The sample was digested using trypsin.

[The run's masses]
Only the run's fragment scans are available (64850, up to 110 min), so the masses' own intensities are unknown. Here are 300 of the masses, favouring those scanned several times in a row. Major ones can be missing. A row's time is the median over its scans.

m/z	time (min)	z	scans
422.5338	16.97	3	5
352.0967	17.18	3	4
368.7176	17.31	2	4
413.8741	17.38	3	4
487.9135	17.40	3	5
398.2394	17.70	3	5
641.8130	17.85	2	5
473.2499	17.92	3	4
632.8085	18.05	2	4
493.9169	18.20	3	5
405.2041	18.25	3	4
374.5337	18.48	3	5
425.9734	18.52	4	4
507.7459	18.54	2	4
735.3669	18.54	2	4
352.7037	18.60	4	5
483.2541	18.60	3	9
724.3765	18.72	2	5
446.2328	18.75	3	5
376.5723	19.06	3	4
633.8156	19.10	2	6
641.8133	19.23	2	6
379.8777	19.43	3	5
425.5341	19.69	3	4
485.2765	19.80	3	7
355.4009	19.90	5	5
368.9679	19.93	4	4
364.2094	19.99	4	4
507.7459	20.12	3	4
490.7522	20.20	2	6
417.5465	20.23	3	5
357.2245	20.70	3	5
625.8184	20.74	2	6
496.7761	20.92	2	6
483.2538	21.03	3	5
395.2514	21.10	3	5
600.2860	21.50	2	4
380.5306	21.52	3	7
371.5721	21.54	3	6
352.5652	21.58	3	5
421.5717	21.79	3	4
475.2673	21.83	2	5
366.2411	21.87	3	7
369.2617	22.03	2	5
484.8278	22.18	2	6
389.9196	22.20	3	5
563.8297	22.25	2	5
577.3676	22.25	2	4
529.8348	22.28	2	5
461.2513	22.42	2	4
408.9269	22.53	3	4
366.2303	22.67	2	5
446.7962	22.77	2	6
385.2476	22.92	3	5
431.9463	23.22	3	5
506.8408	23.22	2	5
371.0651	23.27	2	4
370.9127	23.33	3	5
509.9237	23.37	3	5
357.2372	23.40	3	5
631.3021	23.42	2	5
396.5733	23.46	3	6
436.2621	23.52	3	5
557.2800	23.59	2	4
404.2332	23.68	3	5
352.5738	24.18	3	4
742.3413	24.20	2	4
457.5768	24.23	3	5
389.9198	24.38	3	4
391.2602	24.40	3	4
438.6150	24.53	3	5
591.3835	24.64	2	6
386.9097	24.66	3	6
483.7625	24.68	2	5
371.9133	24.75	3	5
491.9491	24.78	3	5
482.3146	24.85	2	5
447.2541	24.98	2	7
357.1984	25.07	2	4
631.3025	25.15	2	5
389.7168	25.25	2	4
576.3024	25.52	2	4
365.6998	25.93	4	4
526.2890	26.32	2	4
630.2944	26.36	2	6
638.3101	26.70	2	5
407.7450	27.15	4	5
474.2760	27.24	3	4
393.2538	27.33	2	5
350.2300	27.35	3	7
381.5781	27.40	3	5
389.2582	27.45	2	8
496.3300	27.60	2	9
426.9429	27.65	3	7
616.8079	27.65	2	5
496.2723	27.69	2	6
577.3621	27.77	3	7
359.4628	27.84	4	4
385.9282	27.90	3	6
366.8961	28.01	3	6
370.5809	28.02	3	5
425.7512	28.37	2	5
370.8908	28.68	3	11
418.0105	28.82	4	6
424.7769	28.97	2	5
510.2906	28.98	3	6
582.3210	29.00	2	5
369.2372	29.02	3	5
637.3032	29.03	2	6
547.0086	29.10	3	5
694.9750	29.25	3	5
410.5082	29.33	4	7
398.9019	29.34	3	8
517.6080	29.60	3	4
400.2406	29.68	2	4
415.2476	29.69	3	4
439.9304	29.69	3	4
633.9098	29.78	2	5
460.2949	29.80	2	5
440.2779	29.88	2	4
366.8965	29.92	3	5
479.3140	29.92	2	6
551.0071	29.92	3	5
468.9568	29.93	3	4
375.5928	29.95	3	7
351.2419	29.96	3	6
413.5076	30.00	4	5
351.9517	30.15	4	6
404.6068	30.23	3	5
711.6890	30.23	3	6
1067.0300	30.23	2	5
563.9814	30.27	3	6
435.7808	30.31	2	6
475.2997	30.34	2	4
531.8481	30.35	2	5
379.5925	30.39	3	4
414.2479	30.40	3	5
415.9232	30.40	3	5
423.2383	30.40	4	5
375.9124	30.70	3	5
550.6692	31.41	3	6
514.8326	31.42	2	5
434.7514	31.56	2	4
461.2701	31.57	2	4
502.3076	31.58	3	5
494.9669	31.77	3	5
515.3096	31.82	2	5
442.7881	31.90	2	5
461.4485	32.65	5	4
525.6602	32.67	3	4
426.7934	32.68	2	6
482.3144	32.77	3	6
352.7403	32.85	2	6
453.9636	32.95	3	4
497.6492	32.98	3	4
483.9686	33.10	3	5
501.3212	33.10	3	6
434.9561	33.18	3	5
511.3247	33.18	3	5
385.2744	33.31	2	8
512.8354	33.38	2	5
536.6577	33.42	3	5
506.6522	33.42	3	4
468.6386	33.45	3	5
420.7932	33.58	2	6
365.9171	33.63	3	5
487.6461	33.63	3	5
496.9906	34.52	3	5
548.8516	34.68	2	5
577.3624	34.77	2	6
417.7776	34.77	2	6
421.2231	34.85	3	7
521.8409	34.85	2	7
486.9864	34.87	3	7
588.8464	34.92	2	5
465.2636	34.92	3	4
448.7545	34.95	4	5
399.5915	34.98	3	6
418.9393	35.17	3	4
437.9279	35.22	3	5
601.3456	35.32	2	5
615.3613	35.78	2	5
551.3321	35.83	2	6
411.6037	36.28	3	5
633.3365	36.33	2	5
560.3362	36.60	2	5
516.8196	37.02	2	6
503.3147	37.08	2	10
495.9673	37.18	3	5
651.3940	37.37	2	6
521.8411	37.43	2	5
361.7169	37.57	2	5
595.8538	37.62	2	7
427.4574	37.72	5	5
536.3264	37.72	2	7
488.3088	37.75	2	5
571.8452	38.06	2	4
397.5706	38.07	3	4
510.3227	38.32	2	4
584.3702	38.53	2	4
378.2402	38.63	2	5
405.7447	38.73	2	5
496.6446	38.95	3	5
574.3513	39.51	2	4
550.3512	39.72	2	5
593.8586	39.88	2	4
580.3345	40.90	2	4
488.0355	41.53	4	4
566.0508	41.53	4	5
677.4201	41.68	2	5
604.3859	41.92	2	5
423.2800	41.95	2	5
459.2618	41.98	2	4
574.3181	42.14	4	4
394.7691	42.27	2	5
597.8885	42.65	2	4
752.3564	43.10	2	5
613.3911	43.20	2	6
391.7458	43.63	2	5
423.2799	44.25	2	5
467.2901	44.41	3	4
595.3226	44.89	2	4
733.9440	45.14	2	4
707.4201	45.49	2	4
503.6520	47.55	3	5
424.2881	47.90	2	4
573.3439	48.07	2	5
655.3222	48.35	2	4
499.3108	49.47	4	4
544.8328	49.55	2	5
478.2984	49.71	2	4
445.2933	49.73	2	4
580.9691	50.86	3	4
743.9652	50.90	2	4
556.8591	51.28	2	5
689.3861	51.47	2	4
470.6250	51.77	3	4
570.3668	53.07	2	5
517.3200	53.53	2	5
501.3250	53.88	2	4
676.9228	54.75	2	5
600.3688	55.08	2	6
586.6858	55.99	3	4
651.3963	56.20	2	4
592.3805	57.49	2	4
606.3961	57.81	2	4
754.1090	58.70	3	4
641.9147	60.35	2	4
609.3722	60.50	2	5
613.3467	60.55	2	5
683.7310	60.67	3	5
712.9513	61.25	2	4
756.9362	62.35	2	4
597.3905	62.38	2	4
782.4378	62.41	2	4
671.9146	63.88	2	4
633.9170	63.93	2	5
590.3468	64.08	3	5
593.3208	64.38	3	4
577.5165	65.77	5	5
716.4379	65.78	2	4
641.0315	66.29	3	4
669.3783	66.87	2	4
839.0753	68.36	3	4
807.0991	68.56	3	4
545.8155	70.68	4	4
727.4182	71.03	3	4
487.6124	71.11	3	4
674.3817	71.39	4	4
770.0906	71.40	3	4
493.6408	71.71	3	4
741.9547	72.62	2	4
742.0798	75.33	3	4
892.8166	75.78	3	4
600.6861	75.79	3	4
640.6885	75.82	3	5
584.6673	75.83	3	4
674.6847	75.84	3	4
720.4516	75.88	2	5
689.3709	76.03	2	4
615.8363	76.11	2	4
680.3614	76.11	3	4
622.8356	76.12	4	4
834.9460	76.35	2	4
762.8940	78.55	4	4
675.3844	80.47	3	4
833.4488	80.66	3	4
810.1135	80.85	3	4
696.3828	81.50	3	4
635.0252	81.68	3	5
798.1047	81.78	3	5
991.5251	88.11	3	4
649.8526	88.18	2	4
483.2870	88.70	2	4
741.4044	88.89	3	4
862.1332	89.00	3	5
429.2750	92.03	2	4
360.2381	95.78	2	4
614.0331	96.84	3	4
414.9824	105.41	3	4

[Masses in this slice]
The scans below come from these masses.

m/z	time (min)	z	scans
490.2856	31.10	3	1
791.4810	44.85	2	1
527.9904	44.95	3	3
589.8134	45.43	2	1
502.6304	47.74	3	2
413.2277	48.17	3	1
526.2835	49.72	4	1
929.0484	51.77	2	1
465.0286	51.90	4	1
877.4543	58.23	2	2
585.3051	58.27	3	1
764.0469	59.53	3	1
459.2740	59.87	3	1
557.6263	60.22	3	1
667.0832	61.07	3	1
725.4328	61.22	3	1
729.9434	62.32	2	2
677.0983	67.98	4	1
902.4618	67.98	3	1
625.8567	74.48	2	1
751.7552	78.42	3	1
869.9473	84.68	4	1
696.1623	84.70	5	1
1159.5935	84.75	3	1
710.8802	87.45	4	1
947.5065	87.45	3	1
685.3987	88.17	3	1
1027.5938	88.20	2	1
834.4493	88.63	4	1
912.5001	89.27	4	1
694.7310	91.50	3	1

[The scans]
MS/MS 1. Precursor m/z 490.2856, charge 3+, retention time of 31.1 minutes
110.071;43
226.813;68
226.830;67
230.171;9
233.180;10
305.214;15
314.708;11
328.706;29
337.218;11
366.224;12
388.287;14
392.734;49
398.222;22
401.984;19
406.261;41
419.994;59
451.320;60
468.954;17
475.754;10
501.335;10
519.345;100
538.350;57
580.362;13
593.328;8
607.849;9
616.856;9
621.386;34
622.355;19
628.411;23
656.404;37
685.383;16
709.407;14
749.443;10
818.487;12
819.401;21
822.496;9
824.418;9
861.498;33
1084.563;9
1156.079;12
Peptide: (+304.21)-TIHQM(+15.99)SK(+304.21) - 99%
Marked peaks: imm(H) 110.071, whole tag 305.214, b3++ 328.706, b4++ 392.734, y4-H2O++ 398.222, b1 406.261, y1 451.320, p-CH4SO+++ 468.954, y5++ 475.754, b2-H2O 501.335, b2 519.345, y2 538.350, y3-CH4SO 621.386, a3 628.411, b3 656.404, y3 685.383, y4-CH4SO 749.443

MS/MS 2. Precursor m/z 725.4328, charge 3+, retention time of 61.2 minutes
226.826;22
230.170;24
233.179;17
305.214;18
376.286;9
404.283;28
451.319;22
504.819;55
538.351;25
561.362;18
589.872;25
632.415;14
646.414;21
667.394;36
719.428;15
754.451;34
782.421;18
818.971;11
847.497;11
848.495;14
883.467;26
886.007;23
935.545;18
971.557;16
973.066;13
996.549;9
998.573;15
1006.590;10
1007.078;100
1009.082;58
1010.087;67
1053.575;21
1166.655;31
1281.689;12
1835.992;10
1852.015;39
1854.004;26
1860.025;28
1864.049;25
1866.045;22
Peptide: (+304.21)-VGK(+304.21)DLGLTDESK(+304.21) - 99%
Marked peaks: whole tag 305.214, a1 376.286, b1 404.283, y1 451.319, b4++ 504.819, y2 538.351, b5++ 561.362, b6++ 589.872, b7++ 646.414, y3 667.394, p-H2O+++ 719.428, b9++ 754.451, y4 782.421, b10++ 818.971, y10-H2O++ 848.495, y5 883.467, y11++ 886.007, y6 996.549, y7 1053.575, y8 1166.655, y9 1281.689

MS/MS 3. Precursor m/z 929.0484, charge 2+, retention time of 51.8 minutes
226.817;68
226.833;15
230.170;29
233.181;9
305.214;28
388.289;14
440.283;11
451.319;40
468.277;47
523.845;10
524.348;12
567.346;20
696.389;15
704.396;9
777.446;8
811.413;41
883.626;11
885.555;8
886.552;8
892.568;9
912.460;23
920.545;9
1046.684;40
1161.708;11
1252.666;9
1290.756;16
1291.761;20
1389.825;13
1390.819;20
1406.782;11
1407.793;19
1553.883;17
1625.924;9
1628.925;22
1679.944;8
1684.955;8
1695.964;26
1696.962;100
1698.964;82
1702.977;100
Peptide: (+304.21)-YVEDYK(+304.21)K(+304.21) - 99%
Marked peaks: whole tag 305.214, a1 440.283, y1 451.319, b1 468.277, b2 567.346, b3 696.389, b4 811.413, y2 883.626, p-NH3++ 920.545, y3 1046.684, y4 1161.708, y5 1290.756, y5 isotope 1291.761, y6 1389.825, y6 isotope 1390.819, b6 1406.782

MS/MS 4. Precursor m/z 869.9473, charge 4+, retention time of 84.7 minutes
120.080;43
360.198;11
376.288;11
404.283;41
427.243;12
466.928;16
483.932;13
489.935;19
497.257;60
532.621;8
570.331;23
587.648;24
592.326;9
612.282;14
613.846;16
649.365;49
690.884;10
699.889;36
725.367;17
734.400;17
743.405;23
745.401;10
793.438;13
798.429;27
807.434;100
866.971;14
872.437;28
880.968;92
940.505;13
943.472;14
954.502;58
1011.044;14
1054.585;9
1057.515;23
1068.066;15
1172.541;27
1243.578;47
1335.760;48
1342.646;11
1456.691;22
Peptide: (+304.21)-TADK(+304.21)DSATSQFFINVADNAFLDHGQR - 99%
Marked peaks: imm(F) 120.080, y3 360.198, y4 497.257, b5++ 570.331, b3 592.326, y5 612.282, b6++ 613.846, b7++ 649.365, b8-H2O++ 690.884, b8++ 699.889, y6 725.367, b9-H2O++ 734.400, b9++ 743.405, b10-H2O++ 798.429, b10++ 807.434, y7 872.437, b11++ 880.968, y8 943.472, b12++ 954.502, b13++ 1011.044, y9 1057.515, b14++ 1068.066, y10 1172.541, y11 1243.578, y12 1342.646, y13 1456.691

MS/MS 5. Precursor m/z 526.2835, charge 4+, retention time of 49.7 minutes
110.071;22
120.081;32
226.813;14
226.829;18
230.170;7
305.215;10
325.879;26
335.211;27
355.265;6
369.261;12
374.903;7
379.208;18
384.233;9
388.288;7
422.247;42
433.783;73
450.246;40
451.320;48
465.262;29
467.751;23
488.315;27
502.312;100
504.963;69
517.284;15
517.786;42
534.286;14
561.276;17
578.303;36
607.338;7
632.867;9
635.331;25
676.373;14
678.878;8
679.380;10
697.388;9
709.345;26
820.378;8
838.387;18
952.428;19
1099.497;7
Peptide: (+304.21)-K(+304.21)EHFNEMQAGFR - 99%
Marked peaks: imm(H) 110.071, imm(F) 120.081, whole tag 305.215, b3+++ 335.211, b1++ 369.261, y3 379.208, b4+++ 384.233, b5+++ 422.247, b2++ 433.783, y4 450.246, b6+++ 465.262, b3++ 502.312, y5-NH3 561.276, y5 578.303, b5++ 632.867, b6++ 697.388, y6 709.345, y7-H2O 820.378, y7 838.387, y8 952.428, y9 1099.497

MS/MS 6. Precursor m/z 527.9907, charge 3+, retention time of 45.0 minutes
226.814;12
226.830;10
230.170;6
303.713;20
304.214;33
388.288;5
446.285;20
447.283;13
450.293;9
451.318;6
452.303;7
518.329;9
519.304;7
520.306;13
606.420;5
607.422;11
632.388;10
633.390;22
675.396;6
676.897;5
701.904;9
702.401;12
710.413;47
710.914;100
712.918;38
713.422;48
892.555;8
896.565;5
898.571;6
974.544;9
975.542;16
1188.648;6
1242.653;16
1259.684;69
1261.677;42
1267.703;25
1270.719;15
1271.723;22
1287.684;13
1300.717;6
Peptide: (+304.21)-GSALINDK(+304.21)R - 90%
Marked peaks: y2++ 304.214, b3 520.306, y2 607.422, b4 633.390, b7 975.542

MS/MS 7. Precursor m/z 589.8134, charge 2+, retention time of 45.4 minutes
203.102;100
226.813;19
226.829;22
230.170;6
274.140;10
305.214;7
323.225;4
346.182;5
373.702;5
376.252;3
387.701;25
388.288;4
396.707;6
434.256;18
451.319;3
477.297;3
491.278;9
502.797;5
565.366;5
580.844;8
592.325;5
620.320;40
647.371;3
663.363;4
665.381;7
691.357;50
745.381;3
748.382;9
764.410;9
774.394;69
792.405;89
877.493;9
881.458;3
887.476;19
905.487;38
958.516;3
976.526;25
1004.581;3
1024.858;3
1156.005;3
Peptide: (+304.21)-EGEATLAPS - 99%
Marked peaks: y2 203.102, y3 274.140, whole tag 305.214, b1 434.256, b2 491.278, a3 592.325, b3 620.320, a4 663.363, b4 691.357, a5 764.410, b5-H2O 774.394, b5 792.405, a6 877.493, b6-H2O 887.476, b6 905.487, b7-H2O 958.516, b7 976.526

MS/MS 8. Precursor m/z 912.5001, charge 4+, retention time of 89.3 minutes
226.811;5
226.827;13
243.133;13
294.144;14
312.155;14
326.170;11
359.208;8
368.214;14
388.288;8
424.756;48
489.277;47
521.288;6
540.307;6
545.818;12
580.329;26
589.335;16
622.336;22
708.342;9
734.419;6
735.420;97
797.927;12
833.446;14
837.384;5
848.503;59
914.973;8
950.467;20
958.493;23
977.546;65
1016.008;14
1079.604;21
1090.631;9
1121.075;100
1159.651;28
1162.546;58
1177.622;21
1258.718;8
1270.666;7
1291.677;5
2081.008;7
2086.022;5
Peptide: none found

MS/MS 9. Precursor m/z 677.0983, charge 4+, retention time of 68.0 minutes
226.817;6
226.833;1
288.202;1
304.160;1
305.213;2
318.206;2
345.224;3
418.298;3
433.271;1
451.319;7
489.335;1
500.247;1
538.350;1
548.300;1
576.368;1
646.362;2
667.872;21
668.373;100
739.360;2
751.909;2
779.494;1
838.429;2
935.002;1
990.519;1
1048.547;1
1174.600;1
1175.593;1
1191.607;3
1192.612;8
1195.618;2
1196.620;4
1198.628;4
Peptide: (+304.21)-GADITMVYGINHESYDPSK(+304.21) - 60%; or (+304.21)-GADLTMVYGINHESYDPSK(+304.21) - 30%
Marked peaks (best match): whole tag 305.213, y3++ 318.206, b2 433.271, y1 451.319, y2 538.350, b3 548.300

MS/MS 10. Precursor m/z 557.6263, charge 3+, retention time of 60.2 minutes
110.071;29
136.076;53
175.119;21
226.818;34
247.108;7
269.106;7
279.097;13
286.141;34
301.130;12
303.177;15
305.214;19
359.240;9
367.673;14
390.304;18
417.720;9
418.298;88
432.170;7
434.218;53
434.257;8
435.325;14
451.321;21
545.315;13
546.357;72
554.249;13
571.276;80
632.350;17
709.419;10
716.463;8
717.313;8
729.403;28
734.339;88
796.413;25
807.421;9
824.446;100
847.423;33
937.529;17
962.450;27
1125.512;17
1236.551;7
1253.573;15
Peptide: (+304.21)-IQYDIYHMQR - 99%
Marked peaks: imm(H) 110.071, imm(Y) 136.076, y1 175.119, int HM 269.106, int YD 279.097, y4++ 286.141, int YH 301.130, y2 303.177, whole tag 305.214, y5++ 367.673, a1 390.304, b1 418.298, int YHM 432.170, y3 434.218, b2 546.357, y4-NH3 554.249, y4 571.276, b3 709.419, y5-NH3 717.313, y5 734.339, b4-NH3 807.421, b4 824.446, y6 847.423, b5 937.529, y7 962.450, y8 1125.512, y9-NH3 1236.551, y9 1253.573

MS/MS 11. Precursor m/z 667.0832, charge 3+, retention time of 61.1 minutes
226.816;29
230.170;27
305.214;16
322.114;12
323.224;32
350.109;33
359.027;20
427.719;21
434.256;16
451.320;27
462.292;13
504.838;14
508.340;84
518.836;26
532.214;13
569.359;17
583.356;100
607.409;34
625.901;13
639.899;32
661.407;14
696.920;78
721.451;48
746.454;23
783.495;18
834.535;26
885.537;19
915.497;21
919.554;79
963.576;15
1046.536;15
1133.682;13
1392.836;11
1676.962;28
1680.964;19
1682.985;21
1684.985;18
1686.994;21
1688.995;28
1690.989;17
Peptide: (+304.21)-EK(+304.21)GLEINVGK(+304.21) - 99%
Marked peaks: whole tag 305.214, b1 434.256, y1 451.320, b3++ 462.292, y2 508.340, b4++ 518.836, b5++ 583.356, y3 607.409, b6++ 639.899, p-NH3+++ 661.407, b7++ 696.920, y4 721.451, b8++ 746.454, y9++ 783.495, y5 834.535, y6 963.576, y8 1133.682, b7 1392.836

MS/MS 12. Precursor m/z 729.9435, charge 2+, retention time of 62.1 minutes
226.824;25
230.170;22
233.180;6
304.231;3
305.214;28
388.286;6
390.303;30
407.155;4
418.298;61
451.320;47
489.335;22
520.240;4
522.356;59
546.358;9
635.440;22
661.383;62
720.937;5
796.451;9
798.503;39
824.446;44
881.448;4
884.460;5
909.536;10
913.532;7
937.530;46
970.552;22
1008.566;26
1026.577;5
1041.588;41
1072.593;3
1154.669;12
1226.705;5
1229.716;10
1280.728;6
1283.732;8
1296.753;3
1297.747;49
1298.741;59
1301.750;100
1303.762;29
Peptide: (+304.21)-IAGDYIAK(+304.21) - 99%
Marked peaks: whole tag 305.214, a1 390.303, int AGDY 407.155, b1 418.298, y1 451.320, b2 489.335, y2 522.356, b3 546.358, y3 635.440, b4 661.383, p-H2O++ 720.937, a5 796.451, y4 798.503, b5 824.446, a6 909.536, y5 913.532, b6 937.530, y6 970.552, b7 1008.566, y7 1041.588

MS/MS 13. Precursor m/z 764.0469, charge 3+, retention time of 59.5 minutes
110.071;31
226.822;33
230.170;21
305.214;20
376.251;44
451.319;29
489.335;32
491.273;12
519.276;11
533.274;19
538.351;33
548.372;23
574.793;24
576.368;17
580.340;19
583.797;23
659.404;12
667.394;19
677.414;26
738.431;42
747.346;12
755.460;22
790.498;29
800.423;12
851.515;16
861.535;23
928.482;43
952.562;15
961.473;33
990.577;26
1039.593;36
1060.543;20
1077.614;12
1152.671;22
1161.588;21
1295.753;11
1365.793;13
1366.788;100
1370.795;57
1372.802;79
Peptide: (+304.21)-FQYGQHTVTLETGMM(+15.99)AR - 50%; or (+304.21)-FQYGQHTVTLETGM(+15.99)MAR - 40%
Marked peaks (best match): imm(H) 110.071, whole tag 305.214, b6++ 533.274, b7-H2O++ 574.793, b2 580.340, b7++ 583.797, y7-CH4SO 747.346, b4 800.423, b5 928.482, y9-CH4SO 961.473, y10-CH4SO 1060.543, y11-CH4SO 1161.588
Further peaks fit a co-eluting peptide: (+304.21)-AISTIAESK(+304.21) (2+, m/z 764.46): y1 451.319, b2 489.335, y2 538.351, b3 576.368, y3 667.394, b4 677.414, y4 738.431, b5 790.498, y5 851.515, b6 861.535, y6 952.562, b7 990.577, y7 1039.593, b8 1077.614, y8 1152.671

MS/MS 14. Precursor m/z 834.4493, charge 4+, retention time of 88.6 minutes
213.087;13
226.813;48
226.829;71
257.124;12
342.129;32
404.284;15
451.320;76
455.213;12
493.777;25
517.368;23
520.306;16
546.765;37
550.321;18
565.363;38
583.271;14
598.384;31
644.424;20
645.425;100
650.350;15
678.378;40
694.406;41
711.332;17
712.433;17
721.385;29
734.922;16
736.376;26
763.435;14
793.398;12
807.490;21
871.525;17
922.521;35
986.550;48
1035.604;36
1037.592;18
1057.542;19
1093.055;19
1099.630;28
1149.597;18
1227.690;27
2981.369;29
Peptide: (+304.21)-SQTDGQNGLDSITLIHEALPDLNFK(+304.21) - 90%
Marked peaks: y1 451.320, b2 520.306, y2 598.384, y3 712.433, b4 736.376, b5 793.398, y5-H2O 922.521, y6 1037.592, b17++ 1057.542, b18++ 1093.055, b19++ 1149.597
Further peaks fit a co-eluting peptide: (+304.21)-VIQPEDLQQILDLENK(+304.21) (3+, m/z 835.15): b2 517.368, y2 565.363, b3 645.425, y3 694.406, y4 807.490, b5 871.525, b6 986.550, y6 1035.604, b7 1099.630, b8 1227.690

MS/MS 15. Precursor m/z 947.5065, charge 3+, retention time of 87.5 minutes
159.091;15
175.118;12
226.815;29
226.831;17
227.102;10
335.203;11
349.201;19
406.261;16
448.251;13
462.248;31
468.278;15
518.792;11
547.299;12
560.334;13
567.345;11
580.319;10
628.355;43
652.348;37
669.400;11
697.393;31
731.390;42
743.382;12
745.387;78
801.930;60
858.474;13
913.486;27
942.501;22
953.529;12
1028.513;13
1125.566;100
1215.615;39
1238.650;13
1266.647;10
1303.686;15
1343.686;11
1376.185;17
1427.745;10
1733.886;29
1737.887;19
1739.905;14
Peptide: (+304.21)-GRPNTTVESGWLIPDAVDLGPWR - 90%
Marked peaks: imm(W) 159.091, y1 175.118, b8++ 580.319, y5 628.355, b10++ 652.348, y6 743.382, b11++ 745.387, b12++ 801.930, b13++ 858.474, y8 913.486, y9 1028.513, y10 1125.566, y11 1238.650, b10 1303.686

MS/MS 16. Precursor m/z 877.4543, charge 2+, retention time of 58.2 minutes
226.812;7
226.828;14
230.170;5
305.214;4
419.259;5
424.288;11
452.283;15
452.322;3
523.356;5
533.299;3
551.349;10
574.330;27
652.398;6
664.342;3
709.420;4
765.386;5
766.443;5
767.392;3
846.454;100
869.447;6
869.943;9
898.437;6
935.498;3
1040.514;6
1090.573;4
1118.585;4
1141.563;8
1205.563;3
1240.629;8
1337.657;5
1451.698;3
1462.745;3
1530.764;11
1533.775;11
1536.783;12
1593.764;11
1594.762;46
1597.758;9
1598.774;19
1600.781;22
Peptide: (+304.21)-NNMTIGIGAGQMSR - 90%
Marked peaks: whole tag 305.214, b1 419.259, b2 533.299, b3 664.342, b4 765.386, b6 935.498, y11 1090.573

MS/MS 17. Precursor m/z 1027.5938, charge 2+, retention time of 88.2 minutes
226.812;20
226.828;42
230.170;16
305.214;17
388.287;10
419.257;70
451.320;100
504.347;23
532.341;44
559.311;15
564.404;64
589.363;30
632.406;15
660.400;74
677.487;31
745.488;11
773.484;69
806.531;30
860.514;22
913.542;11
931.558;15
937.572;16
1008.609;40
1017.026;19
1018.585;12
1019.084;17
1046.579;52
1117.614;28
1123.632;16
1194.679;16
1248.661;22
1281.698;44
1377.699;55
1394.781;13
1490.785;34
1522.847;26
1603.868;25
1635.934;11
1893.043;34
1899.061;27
Peptide: (+304.21)-NIGAISADAMEILK(+304.21) - 99%
Marked peaks: whole tag 305.214, b1 419.257, y1 451.320, a2 504.347, b2 532.341, y2 564.404, b3 589.363, a4 632.406, b4 660.400, y3 677.487, a5 745.488, b5 773.484, y4 806.531, b6 860.514, b7-H2O 913.542, b7 931.558, y5 937.572, y6 1008.609, p-H2O++ 1018.585, p-NH3++ 1019.084, b8 1046.579, b9 1117.614, y7 1123.632, y8 1194.679, b10 1248.661, y9 1281.698, b11 1377.699, y10 1394.781, b12 1490.785, y12 1522.847, b13 1603.868, y13 1635.934

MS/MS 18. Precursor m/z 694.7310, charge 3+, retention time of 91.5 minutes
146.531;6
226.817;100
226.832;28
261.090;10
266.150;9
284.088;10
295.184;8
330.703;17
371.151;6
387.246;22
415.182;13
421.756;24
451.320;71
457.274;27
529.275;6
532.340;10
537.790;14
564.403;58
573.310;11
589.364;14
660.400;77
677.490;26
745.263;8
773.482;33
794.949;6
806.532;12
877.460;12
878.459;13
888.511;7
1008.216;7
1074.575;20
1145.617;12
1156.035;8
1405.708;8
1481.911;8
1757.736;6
Relative to scan 17, this peptide measures about 28.00 Da heavier. The peaks in common include scan 17's b2, b3, b4, b5, y1, y2, y3 and y4. Shifted by that mass: scan 17's b6 to 888.511, b8 to 1074.575, b9 to 1145.617, b11 to 1405.708.
Peptide: (+304.21)-NIGAIS(+27.99)ADAMEILK(+304.21) - 90%
Marked peaks: int ME 261.090, int IS(+27.99)AD 415.182, y1 451.320, b2 532.340, y2 564.403, b3 589.364, b4 660.400, y3 677.490, b5 773.482, y4 806.532, b6 888.511, b8 1074.575, b9 1145.617, b11 1405.708

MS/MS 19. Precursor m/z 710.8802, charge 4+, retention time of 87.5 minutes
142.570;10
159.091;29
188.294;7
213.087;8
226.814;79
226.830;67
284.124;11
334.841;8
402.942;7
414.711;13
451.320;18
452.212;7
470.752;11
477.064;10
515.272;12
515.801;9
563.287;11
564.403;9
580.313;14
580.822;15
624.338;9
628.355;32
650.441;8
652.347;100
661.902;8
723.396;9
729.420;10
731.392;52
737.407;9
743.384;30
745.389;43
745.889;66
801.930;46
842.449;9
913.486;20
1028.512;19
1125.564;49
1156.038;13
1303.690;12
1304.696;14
Same neutral mass as scan 15, in a different charge state and at about the same time. The peaks in common include that scan's b10++, b11++, b12++, y5, y6, y8, y9 and y10.
Peptide: (+304.21)-GRPNTTVESGWLIPDAVDLGPWR - 99%
Marked peaks: imm(W) 159.091, int PD 213.087, int PDA 284.124, y4 515.272, b7++ 515.801, y10++ 563.287, y5 628.355, b10++ 652.347, y6 743.384, b11++ 745.389, b11++ isotope 745.889, b12++ 801.930, y7 842.449, y8 913.486, y9 1028.512, y10 1125.564, b10 1303.690, b10 isotope 1304.696

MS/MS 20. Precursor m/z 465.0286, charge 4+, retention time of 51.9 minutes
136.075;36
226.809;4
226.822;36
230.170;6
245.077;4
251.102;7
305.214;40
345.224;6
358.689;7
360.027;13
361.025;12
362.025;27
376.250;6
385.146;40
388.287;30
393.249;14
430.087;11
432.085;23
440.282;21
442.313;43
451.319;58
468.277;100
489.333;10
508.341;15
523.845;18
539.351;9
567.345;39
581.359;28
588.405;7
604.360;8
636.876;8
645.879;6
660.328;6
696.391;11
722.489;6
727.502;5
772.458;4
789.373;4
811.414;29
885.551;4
The same neutral mass as scan 3, at another charge and at about the same time. Shared peaks include scan 3's b1, b2, b3, b4 and y1.
Peptide: (+304.21)-YVEDYK(+304.21)K(+304.21) - 99%
Marked peaks: imm(Y) 136.075, int ED 245.077, whole tag 305.214, a1 440.282, y2++ 442.313, y1 451.319, b1 468.277, y3++ 523.845, a2 539.351, b2 567.345, y4++ 581.359, y5-H2O++ 636.876, y5++ 645.879, b3 696.391, b4 811.414

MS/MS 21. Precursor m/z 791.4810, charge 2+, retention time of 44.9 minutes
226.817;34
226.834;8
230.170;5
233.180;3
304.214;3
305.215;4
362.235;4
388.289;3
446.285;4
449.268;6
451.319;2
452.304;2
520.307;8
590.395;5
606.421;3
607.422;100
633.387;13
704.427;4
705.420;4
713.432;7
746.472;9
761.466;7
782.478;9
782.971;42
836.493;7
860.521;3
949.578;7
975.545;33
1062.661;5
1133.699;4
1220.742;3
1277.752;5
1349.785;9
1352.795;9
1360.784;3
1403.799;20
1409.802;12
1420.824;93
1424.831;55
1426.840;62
The same neutral mass as scan 6, at another charge and at about the same time. Shared peaks include that scan's b3, b4, b7 and y2.
Peptide: (+304.21)-GSALINDK(+304.21)R - 99%
Marked peaks: whole tag 305.215, b1 362.235, b2 449.268, b3 520.307, y2-NH3 590.395, y2 607.422, b4 633.387, b8++ 704.427, y3-NH3 705.420, b5 746.472, p-H2O++ 782.478, p-NH3++ 782.971, y4 836.493, b6 860.521, y5 949.578, b7 975.545, y6 1062.661, y7 1133.699, y8 1220.742

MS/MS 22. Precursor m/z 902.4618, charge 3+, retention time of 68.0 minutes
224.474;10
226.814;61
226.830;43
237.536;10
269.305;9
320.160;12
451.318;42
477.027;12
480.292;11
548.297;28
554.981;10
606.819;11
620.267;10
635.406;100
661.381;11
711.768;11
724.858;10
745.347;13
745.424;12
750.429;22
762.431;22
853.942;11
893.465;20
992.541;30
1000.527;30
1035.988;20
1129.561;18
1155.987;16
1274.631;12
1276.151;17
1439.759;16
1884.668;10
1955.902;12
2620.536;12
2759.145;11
Peptide: (+304.21)-GADITMVYGINHESYDPSK(+304.21) - 65%; or (+304.21)-GADLTMVYGINHESYDPSK(+304.21) - 35%
Marked peaks (best match): int VYG 320.160, y1 451.318, b3 548.297, y3 635.406, b4 661.381, y4 750.429, b5 762.431, b6 893.465, b7 992.541, y6 1000.527, b16++ 1035.988, y7 1129.561, b11 1439.759

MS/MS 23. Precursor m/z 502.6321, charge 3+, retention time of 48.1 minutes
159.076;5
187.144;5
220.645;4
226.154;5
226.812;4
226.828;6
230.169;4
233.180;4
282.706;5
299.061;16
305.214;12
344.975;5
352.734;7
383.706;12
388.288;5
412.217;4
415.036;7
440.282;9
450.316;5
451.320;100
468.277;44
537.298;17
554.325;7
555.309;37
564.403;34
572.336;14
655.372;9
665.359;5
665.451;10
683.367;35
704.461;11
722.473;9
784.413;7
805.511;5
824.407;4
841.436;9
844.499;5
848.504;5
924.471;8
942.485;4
Peptide: (+304.21)-YSQTGTLK(+304.21) - 99%
Marked peaks: int TG 159.076, y2++ 282.706, whole tag 305.214, y4-H2O++ 352.734, a1 440.282, y1 451.320, b1 468.277, b2-H2O 537.298, b2 555.309, y2 564.403, a3 655.372, b3-H2O 665.359, y3 665.451, b3 683.367, y4-H2O 704.461, y4 722.473, b4 784.413, y5-H2O 805.511, b5-NH3 824.407, b5 841.436, b6-H2O 924.471, b6 942.485

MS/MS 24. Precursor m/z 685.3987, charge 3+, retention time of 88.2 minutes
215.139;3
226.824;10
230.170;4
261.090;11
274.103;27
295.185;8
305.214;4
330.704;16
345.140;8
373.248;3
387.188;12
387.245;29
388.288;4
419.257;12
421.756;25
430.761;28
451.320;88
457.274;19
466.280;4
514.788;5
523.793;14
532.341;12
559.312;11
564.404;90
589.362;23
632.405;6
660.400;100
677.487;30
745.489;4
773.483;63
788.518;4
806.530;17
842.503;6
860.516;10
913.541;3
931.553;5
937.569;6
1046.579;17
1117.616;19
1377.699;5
The same neutral mass as scan 17, in a different charge state and at about the same time. Shared peaks include scan 17's b8, b9, b11, y1, y2, y3, y4 and y5.
Peptide: (+304.21)-NIGAISADAMEILK(+304.21) - 99%
Marked peaks: int ME 261.090, int SAD 274.103, whole tag 305.214, int SADA 345.140, int ISAD 387.188, b1 419.257, y1 451.320, b2 532.341, y2 564.404, b3 589.362, a4 632.405, b4 660.400, y3 677.487, a5 745.489, b5 773.483, y4-H2O 788.518, y4 806.530, b6-H2O 842.503, b6 860.516, b7-H2O 913.541, b7 931.553, y5 937.569, b8 1046.579, b9 1117.616, b11 1377.699

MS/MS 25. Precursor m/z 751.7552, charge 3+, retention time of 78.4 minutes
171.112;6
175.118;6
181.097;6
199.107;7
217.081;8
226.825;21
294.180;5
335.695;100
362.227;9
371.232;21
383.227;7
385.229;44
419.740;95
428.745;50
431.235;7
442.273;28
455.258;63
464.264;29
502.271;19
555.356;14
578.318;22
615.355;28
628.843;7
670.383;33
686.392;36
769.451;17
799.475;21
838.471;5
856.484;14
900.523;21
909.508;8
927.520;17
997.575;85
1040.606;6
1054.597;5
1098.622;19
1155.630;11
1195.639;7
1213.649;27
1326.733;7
Peptide: (+304.21)-HLDVSALDTPTLALANAAR - 99%
Marked peaks: int TP-CO 171.112, y1 175.118, int TP-H2O 181.097, int TP 199.107, int DT 217.081, b3++ 335.695, int PTLA 383.227, b4++ 385.229, b5-H2O++ 419.740, b5++ 428.745, y4 431.235, b1 442.273, b6-H2O++ 455.258, b6++ 464.264, y5 502.271, b2 555.356, b8++ 578.318, y6 615.355, b9++ 628.843, b3 670.383, y7 686.392, b4 769.451, y8 799.475, b5-H2O 838.471, b5 856.484, y9 900.523, b6-H2O 909.508, b6 927.520, y10 997.575, b7 1040.606, y11 1098.622, b8 1155.630, y12-H2O 1195.639, y12 1213.649, y13 1326.733

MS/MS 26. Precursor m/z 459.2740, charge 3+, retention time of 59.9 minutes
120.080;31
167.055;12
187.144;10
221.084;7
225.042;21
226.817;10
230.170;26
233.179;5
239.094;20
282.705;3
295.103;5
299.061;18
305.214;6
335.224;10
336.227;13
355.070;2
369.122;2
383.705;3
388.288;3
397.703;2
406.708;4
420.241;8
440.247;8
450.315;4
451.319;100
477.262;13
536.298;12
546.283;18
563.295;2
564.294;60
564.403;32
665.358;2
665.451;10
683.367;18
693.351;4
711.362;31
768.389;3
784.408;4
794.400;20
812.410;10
Peptide: (+304.21)-DGSFTIK(+304.21) - 90%; or (+304.21)-DGSFTLK(+304.21) - 10%
Marked peaks (best match): imm(F) 120.080, y2++ 282.705, whole tag 305.214, b1 420.241, y1 451.319, b2 477.262, a3 536.298, b3-H2O 546.283, b3 564.294, y2 564.403, y3 665.451, a4 683.367, b4-H2O 693.351, b4 711.362, b5-H2O 794.400, b5 812.410

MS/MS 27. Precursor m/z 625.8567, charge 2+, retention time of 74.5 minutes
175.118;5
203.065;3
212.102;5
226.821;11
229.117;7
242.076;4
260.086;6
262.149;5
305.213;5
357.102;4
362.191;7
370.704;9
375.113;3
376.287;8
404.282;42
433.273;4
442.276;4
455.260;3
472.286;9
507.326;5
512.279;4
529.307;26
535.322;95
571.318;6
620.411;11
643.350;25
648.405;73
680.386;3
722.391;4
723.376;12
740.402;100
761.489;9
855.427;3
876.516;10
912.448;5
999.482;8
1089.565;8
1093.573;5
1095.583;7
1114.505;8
Peptide: (+304.21)-LFN(+0.98)ELGPR - 30%
Marked peaks: y1 175.118, whole tag 305.213, y4 442.276, y5 571.318, b3 680.386

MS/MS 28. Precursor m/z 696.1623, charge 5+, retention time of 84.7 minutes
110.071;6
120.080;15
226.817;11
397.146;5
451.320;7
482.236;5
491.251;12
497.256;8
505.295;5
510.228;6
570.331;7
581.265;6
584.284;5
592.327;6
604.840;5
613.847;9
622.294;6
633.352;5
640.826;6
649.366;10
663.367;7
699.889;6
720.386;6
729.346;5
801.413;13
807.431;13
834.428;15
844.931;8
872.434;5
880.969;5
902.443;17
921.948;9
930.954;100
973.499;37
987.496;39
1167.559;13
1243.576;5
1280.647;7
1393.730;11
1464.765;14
Same neutral mass as scan 4, at another charge and at about the same time. Shared peaks include scan 4's b6++, b7++, b8++, b10++, b11++, y4, y7 and y11.
Peptide: (+304.21)-TADK(+304.21)DSATSQFFINVADNAFLDHGQR - 90%
Marked peaks: imm(H) 110.071, imm(F) 120.080, y4 497.256, b5++ 570.331, b3 592.327, b6-H2O++ 604.840, b6++ 613.847, y11++ 622.294, b7++ 649.366, int DK(+304.21)D 663.367, b8++ 699.889, b10++ 807.431, y7 872.434, b11++ 880.969, y11 1243.576

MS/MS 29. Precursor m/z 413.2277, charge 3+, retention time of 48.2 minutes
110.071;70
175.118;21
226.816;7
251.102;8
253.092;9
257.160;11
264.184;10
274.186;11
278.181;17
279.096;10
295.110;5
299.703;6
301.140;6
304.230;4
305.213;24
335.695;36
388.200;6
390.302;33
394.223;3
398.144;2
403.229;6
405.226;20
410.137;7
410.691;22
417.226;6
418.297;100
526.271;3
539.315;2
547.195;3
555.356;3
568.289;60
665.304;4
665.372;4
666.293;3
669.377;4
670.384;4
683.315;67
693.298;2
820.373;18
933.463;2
Peptide: (+304.21)-LHDYMVR - 99%
Marked peaks: imm(H) 110.071, y1 175.118, int DY-CO 251.102, int HD 253.092, y2-NH3 257.160, y2 274.186, b2++ 278.181, int DY 279.096, int YM 295.110, whole tag 305.213, b3++ 335.695, y3-NH3 388.200, a1 390.302, y3 405.226, int DYM 410.137, y6++ 410.691, b4++ 417.226, b1 418.297, int HDYM 547.195, b2 555.356, y4 568.289, y5-H2O 665.304, y5-NH3 666.293, b3 670.384, y5 683.315, y6 820.373

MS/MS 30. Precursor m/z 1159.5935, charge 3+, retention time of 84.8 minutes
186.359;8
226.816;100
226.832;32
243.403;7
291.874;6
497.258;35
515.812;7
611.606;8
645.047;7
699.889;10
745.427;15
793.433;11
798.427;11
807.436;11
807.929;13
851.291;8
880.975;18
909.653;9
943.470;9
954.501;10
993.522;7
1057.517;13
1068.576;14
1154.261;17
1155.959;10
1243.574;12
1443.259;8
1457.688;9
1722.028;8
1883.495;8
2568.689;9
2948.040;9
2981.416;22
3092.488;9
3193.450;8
The same neutral mass as scan 4, in a different charge state and at about the same time. Recurring here: scan 4's b8++, b10++, b11++, b12++, y4, y8, y9 and y11.
Peptide: (+304.21)-TADK(+304.21)DSATSQFFINVADNAFLDHGQR - 90%
Marked peaks: y4 497.258, b8++ 699.889, b10-H2O++ 798.427, b10++ 807.436, b11++ 880.975, y8 943.470, b12++ 954.501, y9 1057.517, y11 1243.574

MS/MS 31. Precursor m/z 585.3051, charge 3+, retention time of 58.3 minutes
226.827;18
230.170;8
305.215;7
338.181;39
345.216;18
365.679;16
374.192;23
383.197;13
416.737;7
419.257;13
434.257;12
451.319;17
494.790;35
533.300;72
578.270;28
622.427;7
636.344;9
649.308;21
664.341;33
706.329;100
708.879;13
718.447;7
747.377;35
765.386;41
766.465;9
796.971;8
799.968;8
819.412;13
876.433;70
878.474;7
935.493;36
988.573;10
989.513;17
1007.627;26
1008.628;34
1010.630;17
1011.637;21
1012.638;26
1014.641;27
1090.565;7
The same neutral mass as scan 16, in a different charge state and at about the same time. The peaks in common include scan 16's b1, b2, b3, b4, b6 and y11.
Peptide: (+304.21)-NNMTIGIGAGQMSR - 99%
Marked peaks: whole tag 305.215, b1 419.257, b2 533.300, y5 578.270, a3 636.344, y6 649.308, b3 664.341, y7 706.329, b4-H2O 747.377, b4 765.386, y8 819.412, y9 876.433, b5 878.474, b6 935.493, y10 989.513, y11 1090.565

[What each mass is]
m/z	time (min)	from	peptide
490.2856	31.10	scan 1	(+304.21)-TIHQM(+15.99)SK(+304.21)
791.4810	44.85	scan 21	(+304.21)-GSALINDK(+304.21)R
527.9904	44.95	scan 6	(+304.21)-GSALINDK(+304.21)R
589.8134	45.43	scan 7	(+304.21)-EGEATLAPS
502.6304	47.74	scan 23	(+304.21)-YSQTGTLK(+304.21)
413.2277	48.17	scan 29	(+304.21)-LHDYMVR
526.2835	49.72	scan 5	(+304.21)-K(+304.21)EHFNEMQAGFR
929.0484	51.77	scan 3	(+304.21)-YVEDYK(+304.21)K(+304.21)
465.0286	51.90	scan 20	(+304.21)-YVEDYK(+304.21)K(+304.21)
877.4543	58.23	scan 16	(+304.21)-NNMTIGIGAGQMSR
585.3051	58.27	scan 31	(+304.21)-NNMTIGIGAGQMSR
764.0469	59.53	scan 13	(+304.21)-FQYGQHTVTLETGMM(+15.99)AR (site uncertain)
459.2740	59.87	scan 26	(+304.21)-DGSFTIK(+304.21)
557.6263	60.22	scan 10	(+304.21)-IQYDIYHMQR
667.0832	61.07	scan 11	(+304.21)-EK(+304.21)GLEINVGK(+304.21)
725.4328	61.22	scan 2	(+304.21)-VGK(+304.21)DLGLTDESK(+304.21)
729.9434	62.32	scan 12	(+304.21)-IAGDYIAK(+304.21)
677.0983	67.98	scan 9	(+304.21)-GADITMVYGINHESYDPSK(+304.21) (I or L uncertain)
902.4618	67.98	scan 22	(+304.21)-GADITMVYGINHESYDPSK(+304.21) (I or L uncertain)
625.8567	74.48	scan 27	(+304.21)-LFN(+0.98)ELGPR (only a guess)
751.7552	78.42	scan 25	(+304.21)-HLDVSALDTPTLALANAAR
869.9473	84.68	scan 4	(+304.21)-TADK(+304.21)DSATSQFFINVADNAFLDHGQR
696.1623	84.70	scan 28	(+304.21)-TADK(+304.21)DSATSQFFINVADNAFLDHGQR
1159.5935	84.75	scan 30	(+304.21)-TADK(+304.21)DSATSQFFINVADNAFLDHGQR
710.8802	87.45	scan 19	(+304.21)-GRPNTTVESGWLIPDAVDLGPWR
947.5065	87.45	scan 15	(+304.21)-GRPNTTVESGWLIPDAVDLGPWR
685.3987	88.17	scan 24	(+304.21)-NIGAISADAMEILK(+304.21)
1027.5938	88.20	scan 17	(+304.21)-NIGAISADAMEILK(+304.21)
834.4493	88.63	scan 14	(+304.21)-SQTDGQNGLDSITLIHEALPDLNFK(+304.21)
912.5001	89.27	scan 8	unlabelled
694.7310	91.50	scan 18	(+304.21)-NIGAIS(+27.99)ADAMEILK(+304.21)